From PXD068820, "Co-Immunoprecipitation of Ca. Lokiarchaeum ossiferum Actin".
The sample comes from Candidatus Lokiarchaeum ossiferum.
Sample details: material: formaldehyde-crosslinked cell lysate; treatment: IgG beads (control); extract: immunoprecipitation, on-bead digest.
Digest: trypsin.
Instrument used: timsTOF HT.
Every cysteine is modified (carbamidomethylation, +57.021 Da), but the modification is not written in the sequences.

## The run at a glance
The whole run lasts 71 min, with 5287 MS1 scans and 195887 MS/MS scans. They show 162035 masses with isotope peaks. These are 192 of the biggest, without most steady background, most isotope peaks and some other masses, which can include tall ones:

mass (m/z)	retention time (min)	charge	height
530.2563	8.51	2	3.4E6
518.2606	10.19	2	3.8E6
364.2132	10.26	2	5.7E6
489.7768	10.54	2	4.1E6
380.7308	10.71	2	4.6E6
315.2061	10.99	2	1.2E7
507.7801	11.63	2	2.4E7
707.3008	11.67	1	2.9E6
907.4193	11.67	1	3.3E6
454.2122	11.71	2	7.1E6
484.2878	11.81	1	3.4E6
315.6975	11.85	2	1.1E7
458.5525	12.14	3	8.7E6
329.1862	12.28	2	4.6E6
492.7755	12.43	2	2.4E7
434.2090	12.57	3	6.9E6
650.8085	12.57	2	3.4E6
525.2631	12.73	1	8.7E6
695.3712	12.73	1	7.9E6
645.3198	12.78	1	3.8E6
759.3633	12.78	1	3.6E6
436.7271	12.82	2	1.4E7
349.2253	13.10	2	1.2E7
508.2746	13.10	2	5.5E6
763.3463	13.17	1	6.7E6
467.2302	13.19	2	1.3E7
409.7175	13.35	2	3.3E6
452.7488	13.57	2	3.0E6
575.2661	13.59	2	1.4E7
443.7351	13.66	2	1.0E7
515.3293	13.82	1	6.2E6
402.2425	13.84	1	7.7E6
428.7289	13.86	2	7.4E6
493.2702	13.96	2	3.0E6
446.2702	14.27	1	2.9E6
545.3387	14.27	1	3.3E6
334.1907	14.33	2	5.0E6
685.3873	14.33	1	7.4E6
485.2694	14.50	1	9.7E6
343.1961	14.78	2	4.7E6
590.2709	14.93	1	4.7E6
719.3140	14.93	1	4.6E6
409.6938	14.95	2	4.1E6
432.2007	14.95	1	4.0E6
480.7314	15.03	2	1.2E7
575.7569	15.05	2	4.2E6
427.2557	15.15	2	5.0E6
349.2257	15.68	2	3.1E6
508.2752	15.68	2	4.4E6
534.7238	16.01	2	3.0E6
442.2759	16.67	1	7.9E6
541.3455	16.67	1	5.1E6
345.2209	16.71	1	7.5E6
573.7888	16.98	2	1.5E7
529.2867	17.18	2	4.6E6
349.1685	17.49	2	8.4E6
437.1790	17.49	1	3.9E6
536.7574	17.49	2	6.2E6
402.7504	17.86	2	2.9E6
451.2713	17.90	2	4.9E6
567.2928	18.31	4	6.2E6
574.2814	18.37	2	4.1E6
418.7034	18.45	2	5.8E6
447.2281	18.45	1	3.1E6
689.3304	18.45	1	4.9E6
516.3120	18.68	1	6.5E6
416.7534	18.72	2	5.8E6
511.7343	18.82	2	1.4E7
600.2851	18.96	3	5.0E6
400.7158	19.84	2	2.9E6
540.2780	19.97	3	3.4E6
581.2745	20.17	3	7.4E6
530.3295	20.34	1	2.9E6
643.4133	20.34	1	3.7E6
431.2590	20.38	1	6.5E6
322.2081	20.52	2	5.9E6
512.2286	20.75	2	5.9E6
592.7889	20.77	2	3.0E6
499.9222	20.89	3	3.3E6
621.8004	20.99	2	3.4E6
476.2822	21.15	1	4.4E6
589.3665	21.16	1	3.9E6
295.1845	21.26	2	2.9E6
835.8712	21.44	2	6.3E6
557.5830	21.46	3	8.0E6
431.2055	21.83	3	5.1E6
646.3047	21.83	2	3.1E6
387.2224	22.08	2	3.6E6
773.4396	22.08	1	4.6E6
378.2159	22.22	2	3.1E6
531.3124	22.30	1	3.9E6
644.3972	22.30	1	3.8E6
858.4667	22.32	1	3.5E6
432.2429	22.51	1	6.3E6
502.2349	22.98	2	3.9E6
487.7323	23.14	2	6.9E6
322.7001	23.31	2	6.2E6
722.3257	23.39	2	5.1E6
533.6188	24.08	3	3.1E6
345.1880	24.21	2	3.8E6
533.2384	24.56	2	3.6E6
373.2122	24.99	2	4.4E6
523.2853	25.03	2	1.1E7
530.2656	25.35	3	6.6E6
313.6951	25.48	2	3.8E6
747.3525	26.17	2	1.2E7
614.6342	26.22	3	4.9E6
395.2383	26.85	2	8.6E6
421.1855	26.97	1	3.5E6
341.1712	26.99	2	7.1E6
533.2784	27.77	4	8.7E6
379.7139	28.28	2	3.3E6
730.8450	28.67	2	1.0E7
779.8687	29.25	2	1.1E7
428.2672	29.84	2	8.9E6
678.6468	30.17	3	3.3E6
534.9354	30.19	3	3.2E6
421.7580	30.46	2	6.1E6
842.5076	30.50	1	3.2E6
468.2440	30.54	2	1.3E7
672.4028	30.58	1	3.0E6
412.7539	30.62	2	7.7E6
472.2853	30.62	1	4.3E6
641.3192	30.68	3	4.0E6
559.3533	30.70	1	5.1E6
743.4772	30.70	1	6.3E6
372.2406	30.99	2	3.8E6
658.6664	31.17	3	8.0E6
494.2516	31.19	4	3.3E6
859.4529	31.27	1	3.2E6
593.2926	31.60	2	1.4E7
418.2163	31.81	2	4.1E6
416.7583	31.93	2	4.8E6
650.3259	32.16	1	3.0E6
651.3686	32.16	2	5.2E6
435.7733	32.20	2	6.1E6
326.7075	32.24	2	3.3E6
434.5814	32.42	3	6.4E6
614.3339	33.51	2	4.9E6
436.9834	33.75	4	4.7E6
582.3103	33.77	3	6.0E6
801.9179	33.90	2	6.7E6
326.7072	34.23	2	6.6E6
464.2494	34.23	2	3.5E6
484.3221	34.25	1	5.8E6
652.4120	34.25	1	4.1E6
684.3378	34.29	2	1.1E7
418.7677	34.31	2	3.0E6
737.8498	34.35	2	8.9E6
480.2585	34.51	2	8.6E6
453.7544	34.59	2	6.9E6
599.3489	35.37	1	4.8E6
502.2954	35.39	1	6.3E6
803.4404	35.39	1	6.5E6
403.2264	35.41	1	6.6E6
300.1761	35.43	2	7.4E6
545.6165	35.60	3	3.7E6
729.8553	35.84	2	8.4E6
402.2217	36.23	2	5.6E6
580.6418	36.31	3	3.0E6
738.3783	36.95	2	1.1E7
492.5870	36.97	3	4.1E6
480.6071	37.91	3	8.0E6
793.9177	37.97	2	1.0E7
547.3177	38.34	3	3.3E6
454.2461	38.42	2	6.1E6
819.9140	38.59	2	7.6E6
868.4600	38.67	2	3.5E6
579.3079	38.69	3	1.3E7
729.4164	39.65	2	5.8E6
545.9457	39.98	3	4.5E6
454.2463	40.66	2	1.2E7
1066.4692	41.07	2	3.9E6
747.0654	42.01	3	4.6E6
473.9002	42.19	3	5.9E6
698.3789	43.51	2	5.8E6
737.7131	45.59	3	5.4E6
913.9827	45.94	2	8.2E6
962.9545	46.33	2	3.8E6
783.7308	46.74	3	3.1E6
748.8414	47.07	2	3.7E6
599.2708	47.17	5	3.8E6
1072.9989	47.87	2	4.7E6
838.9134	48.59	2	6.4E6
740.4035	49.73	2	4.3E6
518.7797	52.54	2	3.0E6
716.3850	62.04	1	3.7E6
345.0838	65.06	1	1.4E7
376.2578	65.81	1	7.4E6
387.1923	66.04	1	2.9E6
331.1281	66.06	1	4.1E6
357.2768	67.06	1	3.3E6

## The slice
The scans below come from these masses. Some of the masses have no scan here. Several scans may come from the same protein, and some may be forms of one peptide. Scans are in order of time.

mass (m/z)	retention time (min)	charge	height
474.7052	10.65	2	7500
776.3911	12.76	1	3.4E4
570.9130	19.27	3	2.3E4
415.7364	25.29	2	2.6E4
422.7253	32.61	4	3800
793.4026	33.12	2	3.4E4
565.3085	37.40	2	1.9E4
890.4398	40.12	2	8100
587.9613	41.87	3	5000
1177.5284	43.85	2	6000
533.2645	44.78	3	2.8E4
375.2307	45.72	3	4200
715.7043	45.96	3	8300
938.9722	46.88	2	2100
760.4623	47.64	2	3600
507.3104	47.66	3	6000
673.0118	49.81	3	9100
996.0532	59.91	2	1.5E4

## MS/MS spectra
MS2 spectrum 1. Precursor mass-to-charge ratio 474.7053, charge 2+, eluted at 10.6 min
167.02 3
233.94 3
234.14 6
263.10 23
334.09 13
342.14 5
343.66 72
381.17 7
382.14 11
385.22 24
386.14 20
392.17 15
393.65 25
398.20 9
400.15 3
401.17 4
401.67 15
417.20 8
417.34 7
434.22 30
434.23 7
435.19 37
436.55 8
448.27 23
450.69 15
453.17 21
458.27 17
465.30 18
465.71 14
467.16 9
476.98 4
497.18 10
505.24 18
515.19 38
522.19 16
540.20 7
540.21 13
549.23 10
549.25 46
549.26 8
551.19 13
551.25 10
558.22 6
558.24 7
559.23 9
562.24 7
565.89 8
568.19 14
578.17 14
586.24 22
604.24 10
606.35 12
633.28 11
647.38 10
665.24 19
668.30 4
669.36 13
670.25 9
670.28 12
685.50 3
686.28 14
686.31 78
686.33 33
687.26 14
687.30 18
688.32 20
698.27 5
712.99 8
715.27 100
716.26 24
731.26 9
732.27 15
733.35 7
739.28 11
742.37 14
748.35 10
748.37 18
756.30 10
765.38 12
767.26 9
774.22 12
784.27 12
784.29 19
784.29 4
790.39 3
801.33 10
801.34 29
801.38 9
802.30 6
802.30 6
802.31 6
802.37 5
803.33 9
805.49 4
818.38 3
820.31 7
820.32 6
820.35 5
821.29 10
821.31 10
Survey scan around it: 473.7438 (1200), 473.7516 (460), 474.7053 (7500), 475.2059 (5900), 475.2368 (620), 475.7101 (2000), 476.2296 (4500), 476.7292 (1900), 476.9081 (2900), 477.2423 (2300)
Identified fragments:
234.14 → y2
263.10 → b2
343.66 → y6²⁺
382.14 → b3-H2O
392.17 → y7-H2O²⁺
400.15 → b3
401.17 → y7²⁺
417.20 → y4-NH3
434.22 → y4
453.17 → int. HDAE
497.18 → b4-H2O
515.19 → b4
549.25 → y5
668.30 → y6-H2O
686.31 → y6
715.27 → b6
784.29 → b7-H2O
801.33 → y7
802.30 → b7
Suggested sequence: FDHDAESK
ID confidence: 0.99
Source protein: peptidylprolyl isomerase (NEF87_003691, A0ABY6HVI2)

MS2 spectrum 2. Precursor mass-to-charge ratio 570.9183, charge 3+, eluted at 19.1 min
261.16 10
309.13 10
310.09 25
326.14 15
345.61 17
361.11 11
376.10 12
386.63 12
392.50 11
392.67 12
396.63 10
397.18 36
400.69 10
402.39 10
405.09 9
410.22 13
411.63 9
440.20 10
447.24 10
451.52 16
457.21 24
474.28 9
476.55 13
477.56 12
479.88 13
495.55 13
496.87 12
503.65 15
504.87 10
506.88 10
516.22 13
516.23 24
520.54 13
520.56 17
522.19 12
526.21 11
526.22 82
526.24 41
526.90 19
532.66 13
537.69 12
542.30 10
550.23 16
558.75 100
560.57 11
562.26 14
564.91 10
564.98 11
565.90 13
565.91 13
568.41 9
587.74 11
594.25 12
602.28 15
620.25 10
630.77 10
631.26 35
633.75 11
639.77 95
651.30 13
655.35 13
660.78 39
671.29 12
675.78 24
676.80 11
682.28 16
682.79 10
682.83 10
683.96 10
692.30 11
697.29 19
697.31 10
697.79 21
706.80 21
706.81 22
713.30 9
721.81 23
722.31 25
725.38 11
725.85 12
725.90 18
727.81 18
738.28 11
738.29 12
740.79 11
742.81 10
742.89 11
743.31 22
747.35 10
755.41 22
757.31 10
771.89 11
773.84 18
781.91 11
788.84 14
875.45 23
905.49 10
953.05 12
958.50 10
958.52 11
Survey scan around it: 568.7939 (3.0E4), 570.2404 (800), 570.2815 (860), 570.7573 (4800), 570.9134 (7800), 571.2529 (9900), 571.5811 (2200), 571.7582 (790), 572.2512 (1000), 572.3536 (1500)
Identified fragments: none
Suggested sequence: no reliable match

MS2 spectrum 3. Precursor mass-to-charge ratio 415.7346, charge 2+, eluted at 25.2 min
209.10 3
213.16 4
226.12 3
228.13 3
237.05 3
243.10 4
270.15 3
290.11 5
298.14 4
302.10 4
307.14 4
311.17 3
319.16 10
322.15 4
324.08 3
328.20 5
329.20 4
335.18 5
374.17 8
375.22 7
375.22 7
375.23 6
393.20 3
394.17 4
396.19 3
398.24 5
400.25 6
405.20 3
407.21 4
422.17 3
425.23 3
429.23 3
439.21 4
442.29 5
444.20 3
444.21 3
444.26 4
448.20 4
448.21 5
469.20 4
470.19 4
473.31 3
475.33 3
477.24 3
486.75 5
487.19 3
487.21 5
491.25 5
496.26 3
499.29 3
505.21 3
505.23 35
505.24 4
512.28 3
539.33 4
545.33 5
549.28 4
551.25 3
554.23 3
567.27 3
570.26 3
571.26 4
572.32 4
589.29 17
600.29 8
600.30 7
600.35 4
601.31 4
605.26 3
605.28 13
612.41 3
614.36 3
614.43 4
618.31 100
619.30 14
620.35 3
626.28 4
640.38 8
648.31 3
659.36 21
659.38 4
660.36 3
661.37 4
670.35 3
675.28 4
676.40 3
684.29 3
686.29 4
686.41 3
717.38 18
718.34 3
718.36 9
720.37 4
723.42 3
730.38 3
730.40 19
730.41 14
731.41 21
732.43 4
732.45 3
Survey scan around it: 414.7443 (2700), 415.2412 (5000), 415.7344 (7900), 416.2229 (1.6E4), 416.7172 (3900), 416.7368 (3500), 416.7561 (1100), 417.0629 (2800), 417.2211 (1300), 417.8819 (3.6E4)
Identified fragments:
213.16 → b2
302.10 → int. GED
319.16 → y3
448.21 → y4
487.21 → y5-H2O
505.23 → y5
600.29 → y6-H2O
618.31 → y6
717.38 → y7
Suggested sequence: LVLGEDGK
ID confidence: 0.95
Source protein: F420-non-reducing hydrogenase vhc subunit A (NEF87_001639, A0ABY6HPB6)

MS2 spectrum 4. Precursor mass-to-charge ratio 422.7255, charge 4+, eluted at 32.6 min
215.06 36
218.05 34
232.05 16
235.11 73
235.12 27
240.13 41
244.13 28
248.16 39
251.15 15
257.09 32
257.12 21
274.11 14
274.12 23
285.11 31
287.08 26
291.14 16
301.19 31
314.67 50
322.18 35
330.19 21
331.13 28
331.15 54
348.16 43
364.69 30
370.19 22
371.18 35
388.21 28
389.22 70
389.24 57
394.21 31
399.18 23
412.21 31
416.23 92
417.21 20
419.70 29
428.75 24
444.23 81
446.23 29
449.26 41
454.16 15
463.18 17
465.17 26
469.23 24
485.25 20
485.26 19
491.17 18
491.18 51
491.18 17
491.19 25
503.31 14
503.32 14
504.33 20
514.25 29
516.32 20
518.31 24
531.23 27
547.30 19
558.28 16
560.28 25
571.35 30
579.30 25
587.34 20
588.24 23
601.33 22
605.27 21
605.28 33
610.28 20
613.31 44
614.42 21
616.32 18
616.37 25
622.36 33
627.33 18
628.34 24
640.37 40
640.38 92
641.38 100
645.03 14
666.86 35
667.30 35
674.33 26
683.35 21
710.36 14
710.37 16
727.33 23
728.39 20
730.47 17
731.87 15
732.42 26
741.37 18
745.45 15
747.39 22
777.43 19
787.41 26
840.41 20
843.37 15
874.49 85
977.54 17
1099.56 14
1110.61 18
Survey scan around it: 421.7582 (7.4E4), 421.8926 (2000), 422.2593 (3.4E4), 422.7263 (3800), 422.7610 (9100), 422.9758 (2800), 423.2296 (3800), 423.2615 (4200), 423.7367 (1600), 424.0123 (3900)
Identified fragments:
248.16 → y2
274.12 → b2
301.19 → y3-H2O
331.15 → b3
389.22 → y7²⁺
416.23 → a4
428.75 → y8-H2O²⁺
444.23 → b4
503.32 → y5
622.36 → y6-H2O
640.38 → y6
777.43 → y7
874.49 → y8
Suggested sequence: ICGICPIPHHLAATK
ID confidence: 0.99
Source protein: F420-non-reducing hydrogenase vhc subunit A (NEF87_001639, A0ABY6HPB6)

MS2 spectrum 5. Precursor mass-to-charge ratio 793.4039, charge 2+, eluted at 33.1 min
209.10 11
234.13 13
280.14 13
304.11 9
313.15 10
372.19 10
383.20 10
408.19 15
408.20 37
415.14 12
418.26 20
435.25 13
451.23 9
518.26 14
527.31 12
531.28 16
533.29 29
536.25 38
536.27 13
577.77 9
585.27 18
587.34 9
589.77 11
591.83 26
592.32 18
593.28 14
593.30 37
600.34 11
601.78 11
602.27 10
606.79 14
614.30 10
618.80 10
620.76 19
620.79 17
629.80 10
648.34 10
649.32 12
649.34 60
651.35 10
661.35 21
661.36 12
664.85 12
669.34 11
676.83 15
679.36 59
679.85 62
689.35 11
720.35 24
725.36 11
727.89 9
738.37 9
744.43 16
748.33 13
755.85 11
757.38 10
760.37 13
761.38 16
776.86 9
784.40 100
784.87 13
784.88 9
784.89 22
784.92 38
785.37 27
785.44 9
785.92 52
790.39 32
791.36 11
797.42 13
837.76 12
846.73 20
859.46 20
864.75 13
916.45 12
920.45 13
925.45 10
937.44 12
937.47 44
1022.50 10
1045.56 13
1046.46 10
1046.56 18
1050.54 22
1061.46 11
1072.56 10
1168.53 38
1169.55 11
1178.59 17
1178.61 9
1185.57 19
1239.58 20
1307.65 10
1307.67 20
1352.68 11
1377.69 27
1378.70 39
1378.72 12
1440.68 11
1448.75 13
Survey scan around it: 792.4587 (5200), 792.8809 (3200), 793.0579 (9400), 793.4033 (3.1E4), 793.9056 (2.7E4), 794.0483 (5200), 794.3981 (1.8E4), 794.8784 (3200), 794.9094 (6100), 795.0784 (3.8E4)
Identified fragments:
209.10 → b2
280.14 → b3
408.20 → b4
418.26 → y4
518.26 → b5-H2O
533.29 → y5
536.25 → b5
649.34 → b6
661.35 → y6
676.83 → b12²⁺
689.35 → y12²⁺
720.35 → b13²⁺
784.40 → p-H2O²⁺
784.89 → p-NH3²⁺
790.39 → y7
925.45 → b8
937.47 → y8
1050.54 → y9
1168.53 → b10
1178.61 → y10
1239.58 → b11
1352.68 → b12
1377.69 → y12
1378.70 → y12 M+1
1448.75 → y13
Suggested sequence: HAAQQIFEQDALSK
ID confidence: 0.99
Source protein: F420-non-reducing hydrogenase vhc subunit A (NEF87_001639, A0ABY6HPB6)

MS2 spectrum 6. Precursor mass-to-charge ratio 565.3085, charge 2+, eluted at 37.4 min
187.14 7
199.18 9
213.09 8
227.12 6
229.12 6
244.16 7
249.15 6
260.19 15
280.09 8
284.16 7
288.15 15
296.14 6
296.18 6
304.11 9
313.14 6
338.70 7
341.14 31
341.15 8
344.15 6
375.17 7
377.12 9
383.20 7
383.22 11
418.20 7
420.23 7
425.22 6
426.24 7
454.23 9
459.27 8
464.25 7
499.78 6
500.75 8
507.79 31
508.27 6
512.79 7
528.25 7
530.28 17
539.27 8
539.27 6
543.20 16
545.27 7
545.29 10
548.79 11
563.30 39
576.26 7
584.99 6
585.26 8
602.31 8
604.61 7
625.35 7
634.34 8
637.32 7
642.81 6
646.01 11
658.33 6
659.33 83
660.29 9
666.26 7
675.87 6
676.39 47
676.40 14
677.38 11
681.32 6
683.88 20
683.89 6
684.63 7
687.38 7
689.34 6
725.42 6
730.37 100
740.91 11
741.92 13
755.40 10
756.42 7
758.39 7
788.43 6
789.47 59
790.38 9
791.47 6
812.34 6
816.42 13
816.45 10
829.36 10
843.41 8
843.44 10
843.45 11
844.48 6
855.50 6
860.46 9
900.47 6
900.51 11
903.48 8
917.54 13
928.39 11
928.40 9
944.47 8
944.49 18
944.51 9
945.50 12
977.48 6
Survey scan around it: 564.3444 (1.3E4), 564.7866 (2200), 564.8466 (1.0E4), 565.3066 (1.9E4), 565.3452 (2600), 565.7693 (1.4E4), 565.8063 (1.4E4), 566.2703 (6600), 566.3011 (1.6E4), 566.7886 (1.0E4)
Identified fragments:
213.09 → b2
260.19 → y2
313.14 → a3
338.70 → y6²⁺
341.15 → b3
454.23 → b4
459.27 → y8²⁺
507.79 → y9²⁺
545.29 → y5-H2O
563.30 → y5
637.32 → b6-NH3
676.39 → y6
755.40 → b7
789.47 → y7
900.51 → y8-NH3
917.54 → y8
Suggested sequence: DPQILSTDIK
ID confidence: 0.99
Source protein: F420-non-reducing hydrogenase vhc subunit A (NEF87_001639, A0ABY6HPB6)

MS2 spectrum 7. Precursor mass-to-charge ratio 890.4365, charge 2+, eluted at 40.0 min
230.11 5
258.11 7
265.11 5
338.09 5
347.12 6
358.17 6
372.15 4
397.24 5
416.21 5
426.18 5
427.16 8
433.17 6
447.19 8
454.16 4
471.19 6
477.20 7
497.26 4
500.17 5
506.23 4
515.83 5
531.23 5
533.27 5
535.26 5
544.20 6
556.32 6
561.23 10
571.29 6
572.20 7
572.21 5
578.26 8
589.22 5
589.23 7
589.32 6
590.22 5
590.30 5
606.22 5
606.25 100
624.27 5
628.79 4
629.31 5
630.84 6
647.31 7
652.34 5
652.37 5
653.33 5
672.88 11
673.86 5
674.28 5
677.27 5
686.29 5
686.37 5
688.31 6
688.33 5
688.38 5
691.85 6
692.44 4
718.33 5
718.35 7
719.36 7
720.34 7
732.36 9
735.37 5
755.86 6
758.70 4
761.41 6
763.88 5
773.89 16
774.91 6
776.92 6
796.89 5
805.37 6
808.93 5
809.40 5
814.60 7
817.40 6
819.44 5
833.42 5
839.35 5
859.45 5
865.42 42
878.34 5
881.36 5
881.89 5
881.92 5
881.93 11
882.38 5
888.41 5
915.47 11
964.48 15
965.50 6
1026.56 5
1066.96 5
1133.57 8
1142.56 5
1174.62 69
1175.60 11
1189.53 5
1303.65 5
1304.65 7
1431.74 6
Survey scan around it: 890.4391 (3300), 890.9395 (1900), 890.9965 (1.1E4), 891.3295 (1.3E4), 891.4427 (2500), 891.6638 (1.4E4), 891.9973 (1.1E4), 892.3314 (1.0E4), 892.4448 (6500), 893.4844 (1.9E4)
Identified fragments:
358.17 → y3-NH3
533.27 → y5
578.26 → a5
589.23 → b5-NH3
606.25 → b5
629.31 → y6-H2O
647.31 → y6
652.34 → y12²⁺
686.29 → b6-NH3
718.35 → y7
865.42 → y8
881.92 → p-NH3²⁺
915.47 → b8
964.48 → y9
1133.57 → b10
1174.62 → y11
1303.65 → y12
1304.65 → y12 M+1
1431.74 → y13
Suggested sequence: YANQEPIVFANASAER
ID confidence: 0.99
Source protein: Large ribosomal subunit protein uL13 (rpl13, A0ABY6HZ83)

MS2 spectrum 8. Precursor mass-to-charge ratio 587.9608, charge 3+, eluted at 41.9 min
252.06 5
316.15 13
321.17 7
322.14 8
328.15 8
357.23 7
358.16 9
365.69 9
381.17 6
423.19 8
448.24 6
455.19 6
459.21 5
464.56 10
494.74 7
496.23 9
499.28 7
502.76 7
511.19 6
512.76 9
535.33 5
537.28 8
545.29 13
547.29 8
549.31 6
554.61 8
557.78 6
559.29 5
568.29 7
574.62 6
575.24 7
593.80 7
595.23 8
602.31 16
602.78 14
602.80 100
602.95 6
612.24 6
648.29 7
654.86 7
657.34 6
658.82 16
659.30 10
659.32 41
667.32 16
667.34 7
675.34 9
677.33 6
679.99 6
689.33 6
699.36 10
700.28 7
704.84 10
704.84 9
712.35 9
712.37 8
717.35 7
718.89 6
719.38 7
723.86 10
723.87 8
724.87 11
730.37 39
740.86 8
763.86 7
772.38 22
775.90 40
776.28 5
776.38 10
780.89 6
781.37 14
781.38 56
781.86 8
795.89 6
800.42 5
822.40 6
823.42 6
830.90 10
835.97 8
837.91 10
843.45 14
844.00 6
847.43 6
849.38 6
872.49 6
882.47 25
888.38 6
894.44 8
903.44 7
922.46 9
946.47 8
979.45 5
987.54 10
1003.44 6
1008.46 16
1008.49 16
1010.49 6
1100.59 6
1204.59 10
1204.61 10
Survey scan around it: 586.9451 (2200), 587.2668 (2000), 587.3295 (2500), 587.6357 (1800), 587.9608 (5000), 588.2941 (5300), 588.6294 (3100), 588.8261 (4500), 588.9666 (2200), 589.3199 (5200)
Identified fragments:
316.15 → b3
496.23 → y9-NH3²⁺
593.80 → y11-H2O²⁺
602.80 → y11²⁺
657.34 → y6-H2O
667.32 → y12²⁺
675.34 → y6
723.86 → y13²⁺
772.38 → y14-H2O²⁺
781.38 → y14²⁺
822.40 → y7
830.90 → y15²⁺
922.46 → b9-H2O
1008.46 → y9
1204.59 → y11
Suggested sequence: TVDLEPVDAFGEREGK
ID confidence: 0.99
Source protein: peptidylprolyl isomerase (NEF87_003691, A0ABY6HVI2)

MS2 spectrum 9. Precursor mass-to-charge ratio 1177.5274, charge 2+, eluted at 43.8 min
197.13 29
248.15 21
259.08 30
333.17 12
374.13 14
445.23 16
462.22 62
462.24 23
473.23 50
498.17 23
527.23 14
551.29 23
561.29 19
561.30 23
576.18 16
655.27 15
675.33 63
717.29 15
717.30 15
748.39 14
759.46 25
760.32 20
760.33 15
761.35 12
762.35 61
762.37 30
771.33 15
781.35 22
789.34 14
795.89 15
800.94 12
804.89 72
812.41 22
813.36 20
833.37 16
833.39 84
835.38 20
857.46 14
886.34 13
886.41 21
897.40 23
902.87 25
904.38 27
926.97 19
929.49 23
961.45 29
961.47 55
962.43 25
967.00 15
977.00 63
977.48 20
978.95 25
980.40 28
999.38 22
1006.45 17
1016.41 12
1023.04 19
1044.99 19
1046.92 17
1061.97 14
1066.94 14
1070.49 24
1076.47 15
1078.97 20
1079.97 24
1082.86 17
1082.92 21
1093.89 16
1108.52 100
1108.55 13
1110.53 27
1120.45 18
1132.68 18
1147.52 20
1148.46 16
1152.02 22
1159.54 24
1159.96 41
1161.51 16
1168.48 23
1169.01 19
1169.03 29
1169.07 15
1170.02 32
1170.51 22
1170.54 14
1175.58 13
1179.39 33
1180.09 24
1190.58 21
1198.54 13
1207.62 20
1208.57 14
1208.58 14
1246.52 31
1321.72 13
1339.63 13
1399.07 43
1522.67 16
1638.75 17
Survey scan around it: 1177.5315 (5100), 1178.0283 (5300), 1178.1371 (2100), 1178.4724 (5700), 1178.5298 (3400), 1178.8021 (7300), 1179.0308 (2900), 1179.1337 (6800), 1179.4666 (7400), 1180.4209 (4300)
Identified fragments:
197.13 → b2-H2O
333.17 → y3
445.23 → a4
462.22 → y4
473.23 → b4
561.29 → y5
675.33 → y6
717.29 → b6
762.37 → y7
833.39 → y8
961.45 → y9
999.38 → b9-NH3
1016.41 → b9
1108.52 → y10
1169.01 → p-NH3²⁺
1190.58 → y11-NH3
1246.52 → b11
Suggested sequence: TLEEDEANNMVFQASNVEDAK
ID confidence: 0.99
Source protein: peptidylprolyl isomerase (NEF87_003691, A0ABY6HVI2)

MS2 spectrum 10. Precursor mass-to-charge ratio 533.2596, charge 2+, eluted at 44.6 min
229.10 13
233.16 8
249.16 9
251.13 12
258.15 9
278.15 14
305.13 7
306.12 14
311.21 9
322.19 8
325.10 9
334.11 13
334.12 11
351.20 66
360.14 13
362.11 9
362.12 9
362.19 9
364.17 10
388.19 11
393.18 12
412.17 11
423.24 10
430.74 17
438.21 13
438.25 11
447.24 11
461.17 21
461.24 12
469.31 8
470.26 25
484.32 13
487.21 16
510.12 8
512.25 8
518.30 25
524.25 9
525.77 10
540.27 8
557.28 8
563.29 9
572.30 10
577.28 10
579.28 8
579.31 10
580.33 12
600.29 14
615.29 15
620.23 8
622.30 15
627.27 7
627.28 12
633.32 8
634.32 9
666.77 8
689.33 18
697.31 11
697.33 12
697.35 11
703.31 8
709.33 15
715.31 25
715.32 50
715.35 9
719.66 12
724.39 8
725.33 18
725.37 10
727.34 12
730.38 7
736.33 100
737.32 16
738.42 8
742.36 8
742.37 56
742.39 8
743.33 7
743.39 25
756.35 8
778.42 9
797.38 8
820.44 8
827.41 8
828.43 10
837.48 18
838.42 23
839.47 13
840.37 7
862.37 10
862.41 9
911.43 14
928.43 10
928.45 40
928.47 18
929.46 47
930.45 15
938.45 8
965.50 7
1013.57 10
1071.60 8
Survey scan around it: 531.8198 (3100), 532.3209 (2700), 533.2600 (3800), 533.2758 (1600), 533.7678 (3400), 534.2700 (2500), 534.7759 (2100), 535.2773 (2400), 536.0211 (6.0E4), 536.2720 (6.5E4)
Identified fragments:
351.20 → y3
487.21 → b3
524.25 → p-H2O²⁺
579.31 → y5
600.29 → b4
697.31 → b5-H2O
715.32 → b5
742.37 → y6
862.37 → b6
911.43 → y7-NH3
928.45 → y7
929.46 → y7 M+1
Suggested sequence: HWYLDFGK
ID confidence: 0.99
Source protein: Methionine--tRNA ligase (metG, A0ABY6HJV0)

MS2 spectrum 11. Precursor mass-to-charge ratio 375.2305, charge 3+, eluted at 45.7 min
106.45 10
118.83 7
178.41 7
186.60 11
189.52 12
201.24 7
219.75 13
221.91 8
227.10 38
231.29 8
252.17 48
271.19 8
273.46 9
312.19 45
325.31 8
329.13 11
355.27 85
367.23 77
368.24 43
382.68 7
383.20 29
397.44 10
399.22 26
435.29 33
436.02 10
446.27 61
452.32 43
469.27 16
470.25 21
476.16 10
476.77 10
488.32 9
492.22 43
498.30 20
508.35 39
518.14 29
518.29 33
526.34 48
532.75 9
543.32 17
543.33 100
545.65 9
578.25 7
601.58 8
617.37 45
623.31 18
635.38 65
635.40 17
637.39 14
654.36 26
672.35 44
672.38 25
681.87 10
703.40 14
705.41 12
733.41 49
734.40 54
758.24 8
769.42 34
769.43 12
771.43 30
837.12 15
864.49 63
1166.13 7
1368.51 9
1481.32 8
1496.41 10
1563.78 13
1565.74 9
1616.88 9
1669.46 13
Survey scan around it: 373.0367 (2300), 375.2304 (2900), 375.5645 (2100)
Identified fragments:
355.27 → b3
435.29 → b4-NH3
446.27 → y3
452.32 → b4
543.33 → y4
623.31 → int. PEPWI
654.36 → y5-H2O
769.42 → y6
864.49 → b7
Suggested sequence: LKLPEPWIK
ID confidence: 0.95
Source protein: F420-non-reducing hydrogenase vhc subunit A (NEF87_001639, A0ABY6HPB6)

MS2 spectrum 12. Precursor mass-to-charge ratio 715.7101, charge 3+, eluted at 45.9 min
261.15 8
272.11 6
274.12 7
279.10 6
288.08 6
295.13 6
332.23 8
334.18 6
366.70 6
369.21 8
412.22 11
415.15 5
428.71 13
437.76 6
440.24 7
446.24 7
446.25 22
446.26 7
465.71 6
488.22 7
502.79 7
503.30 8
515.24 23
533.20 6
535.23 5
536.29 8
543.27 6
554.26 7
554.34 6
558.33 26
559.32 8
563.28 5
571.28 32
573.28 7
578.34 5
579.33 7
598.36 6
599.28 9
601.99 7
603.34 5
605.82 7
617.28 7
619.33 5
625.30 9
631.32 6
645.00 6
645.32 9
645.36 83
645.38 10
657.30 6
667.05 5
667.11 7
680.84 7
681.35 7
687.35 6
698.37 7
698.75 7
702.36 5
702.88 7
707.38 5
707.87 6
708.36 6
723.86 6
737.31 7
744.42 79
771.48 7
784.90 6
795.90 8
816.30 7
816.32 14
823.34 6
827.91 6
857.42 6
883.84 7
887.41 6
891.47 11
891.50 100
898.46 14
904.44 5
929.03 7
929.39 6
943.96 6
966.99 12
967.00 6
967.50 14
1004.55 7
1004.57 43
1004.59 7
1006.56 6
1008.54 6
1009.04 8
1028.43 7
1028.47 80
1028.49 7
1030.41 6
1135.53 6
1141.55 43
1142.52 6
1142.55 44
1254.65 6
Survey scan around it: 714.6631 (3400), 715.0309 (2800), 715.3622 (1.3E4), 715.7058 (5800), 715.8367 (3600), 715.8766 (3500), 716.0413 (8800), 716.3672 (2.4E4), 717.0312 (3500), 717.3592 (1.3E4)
Identified fragments:
279.10 → int. YD
332.23 → y3
334.18 → int. FVS
412.22 → int. PEGK
428.71 → b7²⁺
446.25 → y8²⁺
502.79 → y9²⁺
558.33 → y5
571.28 → b10²⁺
578.34 → b5
645.00 → y17³⁺
645.36 → y6
702.88 → y13²⁺
744.42 → y7
891.50 → y8
898.46 → y16²⁺
966.99 → y17²⁺
1004.57 → y9
1028.47 → b9
1141.55 → b10
1142.55 → b10 M+1
1254.65 → b11
Suggested sequence: IVHDIYDGDIIFVSPEGKK
ID confidence: 0.99
Source protein: F420-non-reducing hydrogenase vhc subunit A (NEF87_001639, A0ABY6HPB6)

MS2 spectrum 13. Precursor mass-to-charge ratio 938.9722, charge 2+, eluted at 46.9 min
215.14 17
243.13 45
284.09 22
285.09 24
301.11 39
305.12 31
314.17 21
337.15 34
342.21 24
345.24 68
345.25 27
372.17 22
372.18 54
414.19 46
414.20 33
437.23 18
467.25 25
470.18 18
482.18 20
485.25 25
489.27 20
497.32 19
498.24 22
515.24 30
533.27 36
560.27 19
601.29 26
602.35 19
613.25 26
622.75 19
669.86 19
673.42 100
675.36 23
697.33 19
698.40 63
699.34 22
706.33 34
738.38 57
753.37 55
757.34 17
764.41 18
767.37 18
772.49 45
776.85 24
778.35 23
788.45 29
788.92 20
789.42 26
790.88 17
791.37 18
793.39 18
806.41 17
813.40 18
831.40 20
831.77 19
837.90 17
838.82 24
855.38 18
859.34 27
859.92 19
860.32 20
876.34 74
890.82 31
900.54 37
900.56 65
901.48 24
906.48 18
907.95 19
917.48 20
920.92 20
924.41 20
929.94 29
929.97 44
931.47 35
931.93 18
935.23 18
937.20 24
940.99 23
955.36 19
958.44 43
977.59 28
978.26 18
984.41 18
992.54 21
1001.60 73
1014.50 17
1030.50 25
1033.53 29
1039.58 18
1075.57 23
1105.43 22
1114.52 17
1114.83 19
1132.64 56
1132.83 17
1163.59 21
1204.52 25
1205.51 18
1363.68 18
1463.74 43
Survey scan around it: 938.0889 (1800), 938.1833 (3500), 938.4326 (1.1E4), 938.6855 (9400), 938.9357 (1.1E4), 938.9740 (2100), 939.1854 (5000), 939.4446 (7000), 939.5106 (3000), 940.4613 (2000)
Identified fragments:
284.09 → b3-NH3
301.11 → b3
345.25 → y3
414.20 → b4
515.24 → b5
613.25 → b6-NH3
673.42 → y6
772.49 → y7
788.92 → y14²⁺
789.42 → y14²⁺ M+1
876.34 → b8
900.56 → y8
929.97 → p-H2O²⁺
1001.60 → y9
1105.43 → b10
1132.64 → y10
1204.52 → b11
1463.74 → y13
Suggested sequence: GNEITDDMTQVNTIVVK
ID confidence: 0.99
Source protein: Small ribosomal subunit protein eS6 (rps6e, A0ABY6HRG8)

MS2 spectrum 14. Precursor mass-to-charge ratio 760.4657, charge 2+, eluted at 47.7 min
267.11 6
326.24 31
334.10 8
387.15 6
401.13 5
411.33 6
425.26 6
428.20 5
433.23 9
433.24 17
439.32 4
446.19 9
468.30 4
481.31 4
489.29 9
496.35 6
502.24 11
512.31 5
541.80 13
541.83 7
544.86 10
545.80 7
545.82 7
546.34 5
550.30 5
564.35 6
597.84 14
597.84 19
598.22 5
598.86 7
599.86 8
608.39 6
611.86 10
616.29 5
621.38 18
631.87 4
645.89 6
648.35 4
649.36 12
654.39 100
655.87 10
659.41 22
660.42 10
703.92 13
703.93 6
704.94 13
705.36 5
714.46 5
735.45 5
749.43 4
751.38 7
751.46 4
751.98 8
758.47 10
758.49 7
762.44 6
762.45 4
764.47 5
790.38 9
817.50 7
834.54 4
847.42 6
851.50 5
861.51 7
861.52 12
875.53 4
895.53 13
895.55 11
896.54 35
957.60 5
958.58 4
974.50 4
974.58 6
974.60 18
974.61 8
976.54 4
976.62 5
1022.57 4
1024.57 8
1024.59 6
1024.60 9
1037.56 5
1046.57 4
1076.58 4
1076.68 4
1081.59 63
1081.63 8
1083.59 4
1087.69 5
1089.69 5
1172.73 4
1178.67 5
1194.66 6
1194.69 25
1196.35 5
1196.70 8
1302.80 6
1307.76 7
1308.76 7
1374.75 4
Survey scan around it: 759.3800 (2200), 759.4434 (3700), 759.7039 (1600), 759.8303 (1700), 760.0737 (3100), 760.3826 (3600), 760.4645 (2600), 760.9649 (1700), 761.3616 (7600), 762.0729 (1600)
Identified fragments:
326.24 → b3
433.24 → y4
496.35 → b5
597.84 → y11²⁺
654.39 → y12²⁺
659.41 → y6
703.93 → y13²⁺
751.46 → p-H2O²⁺
758.47 → y7
762.45 → b7
861.52 → b8
895.53 → y8
974.60 → b9
1024.57 → y9
1081.59 → y10
1087.69 → b10
1194.69 → y11
1302.80 → b12
1307.76 → y12
1308.76 → y12 M+1
Suggested sequence: LVLLGEHVLITNAK
ID confidence: 0.99
Source protein: Large ribosomal subunit protein uL13 (rpl13, A0ABY6HZ83)

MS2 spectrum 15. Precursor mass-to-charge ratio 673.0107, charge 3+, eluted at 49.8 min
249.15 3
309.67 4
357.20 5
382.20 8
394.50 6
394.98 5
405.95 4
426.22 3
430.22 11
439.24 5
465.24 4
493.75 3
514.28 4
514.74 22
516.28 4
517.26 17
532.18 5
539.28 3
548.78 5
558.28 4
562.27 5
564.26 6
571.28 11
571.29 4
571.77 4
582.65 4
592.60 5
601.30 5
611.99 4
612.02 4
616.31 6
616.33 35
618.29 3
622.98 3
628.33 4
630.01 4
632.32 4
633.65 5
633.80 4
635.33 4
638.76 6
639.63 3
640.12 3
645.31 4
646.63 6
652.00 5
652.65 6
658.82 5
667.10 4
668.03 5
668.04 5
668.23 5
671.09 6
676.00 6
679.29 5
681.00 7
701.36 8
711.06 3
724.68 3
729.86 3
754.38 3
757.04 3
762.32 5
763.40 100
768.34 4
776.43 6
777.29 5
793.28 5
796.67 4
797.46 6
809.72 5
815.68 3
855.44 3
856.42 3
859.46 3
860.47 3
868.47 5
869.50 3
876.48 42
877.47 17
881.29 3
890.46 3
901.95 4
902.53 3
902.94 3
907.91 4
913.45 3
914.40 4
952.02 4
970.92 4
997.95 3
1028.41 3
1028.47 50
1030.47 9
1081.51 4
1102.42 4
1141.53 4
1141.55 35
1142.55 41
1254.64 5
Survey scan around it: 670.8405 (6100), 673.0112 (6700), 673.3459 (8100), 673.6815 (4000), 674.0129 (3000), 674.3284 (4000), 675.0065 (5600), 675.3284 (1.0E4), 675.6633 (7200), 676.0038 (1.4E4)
Compared with scan 12, the neutral mass is about 128.10 Da lighter. Shared peaks include scan 12's b9, b10, b10²⁺ and b11. Shifted by that mass, divided by the ion's charge: scan 12's y6 to 517.26 (y5 here), y7 to 616.33 (y6 here), y8 to 763.40 (y7 here), y8²⁺ to 382.20 (y7²⁺ here), y9 to 876.48 (y8 here).
Identified fragments:
382.20 → y7²⁺
465.24 → b4
514.74 → b9²⁺
517.26 → y5
562.27 → b10-H2O²⁺
571.28 → b10²⁺
616.33 → y6
701.36 → b12²⁺
763.40 → y7
856.42 → b7
876.48 → y8
902.94 → y16²⁺
913.45 → b8
1028.47 → b9
1141.55 → b10
1142.55 → b10 M+1
1254.64 → b11
Suggested sequence: IVHDIYDGDIIFVSPEGK
ID confidence: 0.99
Source protein: F420-non-reducing hydrogenase vhc subunit A (NEF87_001639, A0ABY6HPB6)

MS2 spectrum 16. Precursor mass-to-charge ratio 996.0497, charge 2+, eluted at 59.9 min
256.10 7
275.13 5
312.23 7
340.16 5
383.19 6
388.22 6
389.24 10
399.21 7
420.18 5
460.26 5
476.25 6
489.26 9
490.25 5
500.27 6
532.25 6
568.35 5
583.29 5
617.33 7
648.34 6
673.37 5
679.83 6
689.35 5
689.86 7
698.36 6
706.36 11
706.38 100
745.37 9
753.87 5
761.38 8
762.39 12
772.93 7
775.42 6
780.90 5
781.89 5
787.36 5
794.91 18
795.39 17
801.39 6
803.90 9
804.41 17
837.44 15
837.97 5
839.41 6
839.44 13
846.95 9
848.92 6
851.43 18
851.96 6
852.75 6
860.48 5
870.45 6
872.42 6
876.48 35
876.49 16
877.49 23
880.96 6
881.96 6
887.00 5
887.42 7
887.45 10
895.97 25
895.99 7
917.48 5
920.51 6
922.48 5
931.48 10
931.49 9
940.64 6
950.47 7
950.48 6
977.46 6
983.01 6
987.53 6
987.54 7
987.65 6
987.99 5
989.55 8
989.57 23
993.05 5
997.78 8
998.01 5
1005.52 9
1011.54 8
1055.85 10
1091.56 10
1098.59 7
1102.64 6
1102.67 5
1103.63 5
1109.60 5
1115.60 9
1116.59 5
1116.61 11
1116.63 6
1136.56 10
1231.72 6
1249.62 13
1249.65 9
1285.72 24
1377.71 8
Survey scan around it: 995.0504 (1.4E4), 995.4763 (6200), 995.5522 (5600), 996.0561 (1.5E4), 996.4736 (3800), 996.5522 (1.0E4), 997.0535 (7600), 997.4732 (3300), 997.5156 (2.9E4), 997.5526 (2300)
Identified fragments:
389.24 → y3
500.27 → b5
689.35 → y6-NH3
706.38 → y6
761.38 → b7
801.39 → b8-NH3
872.42 → b9-NH3
876.48 → y8
880.96 → y17-H2O²⁺
987.53 → p-NH3²⁺
989.57 → y9
1098.59 → b11-NH3
1102.64 → y10
1115.60 → b11
1116.61 → b11 M+1
1285.72 → b13
Suggested sequence: IVGETFNGALIGLPGYELK
ID confidence: 0.90
Source protein: Small ribosomal subunit protein eS6 (rps6e, A0ABY6HRG8)

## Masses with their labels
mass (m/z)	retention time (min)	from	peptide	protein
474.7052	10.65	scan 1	FDHDAESK	peptidylprolyl isomerase (A0ABY6HVI2)
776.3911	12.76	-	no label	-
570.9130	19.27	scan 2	no label	-
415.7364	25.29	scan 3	LVLGEDGK	F420-non-reducing hydrogenase vhc subunit A (A0ABY6HPB6)
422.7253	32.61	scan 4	ICGICPIPHHLAATK	F420-non-reducing hydrogenase vhc subunit A (A0ABY6HPB6)
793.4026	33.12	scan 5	HAAQQIFEQDALSK	F420-non-reducing hydrogenase vhc subunit A (A0ABY6HPB6)
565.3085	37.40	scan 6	DPQILSTDIK	F420-non-reducing hydrogenase vhc subunit A (A0ABY6HPB6)
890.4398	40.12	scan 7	YANQEPIVFANASAER	rpl13
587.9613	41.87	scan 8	TVDLEPVDAFGEREGK	peptidylprolyl isomerase (A0ABY6HVI2)
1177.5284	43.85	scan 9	TLEEDEANNMVFQASNVEDAK	peptidylprolyl isomerase (A0ABY6HVI2)
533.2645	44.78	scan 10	HWYLDFGK	metG
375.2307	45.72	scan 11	LKLPEPWIK	F420-non-reducing hydrogenase vhc subunit A (A0ABY6HPB6)
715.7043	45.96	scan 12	IVHDIYDGDIIFVSPEGKK	F420-non-reducing hydrogenase vhc subunit A (A0ABY6HPB6)
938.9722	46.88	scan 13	GNEITDDMTQVNTIVVK	rps6e
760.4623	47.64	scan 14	LVLLGEHVLITNAK	rpl13
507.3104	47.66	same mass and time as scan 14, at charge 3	LVLLGEHVLITNAK	rpl13
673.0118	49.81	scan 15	IVHDIYDGDIIFVSPEGK	F420-non-reducing hydrogenase vhc subunit A (A0ABY6HPB6)
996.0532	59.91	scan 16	IVGETFNGALIGLPGYELK	rps6e

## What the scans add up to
- Scans 1, 8 and 9: 3 peptides of peptidylprolyl isomerase (NEF87_003691, A0ABY6HVI2). These scans cover residues 58-78, 123-138 and 231-238 of its 309 residues.
- Scans 3, 4, 5, 6, 11, 12 and 15: 7 peptides of F420-non-reducing hydrogenase vhc subunit A (NEF87_001639, A0ABY6HPB6). These scans cover residues 23-30, 64-78, 238-256, 358-367 and 423-445 of its 445 residues.
- Scans 7 and 14: 2 peptides of Large ribosomal subunit protein uL13 (rpl13, A0ABY6HZ83). These scans cover residues 27-40 and 117-132 of its 159 residues.
- Scans 13 and 16: 2 peptides of Small ribosomal subunit protein eS6 (rps6e, A0ABY6HRG8). These scans cover residues 41-59 and 106-122 of its 139 residues.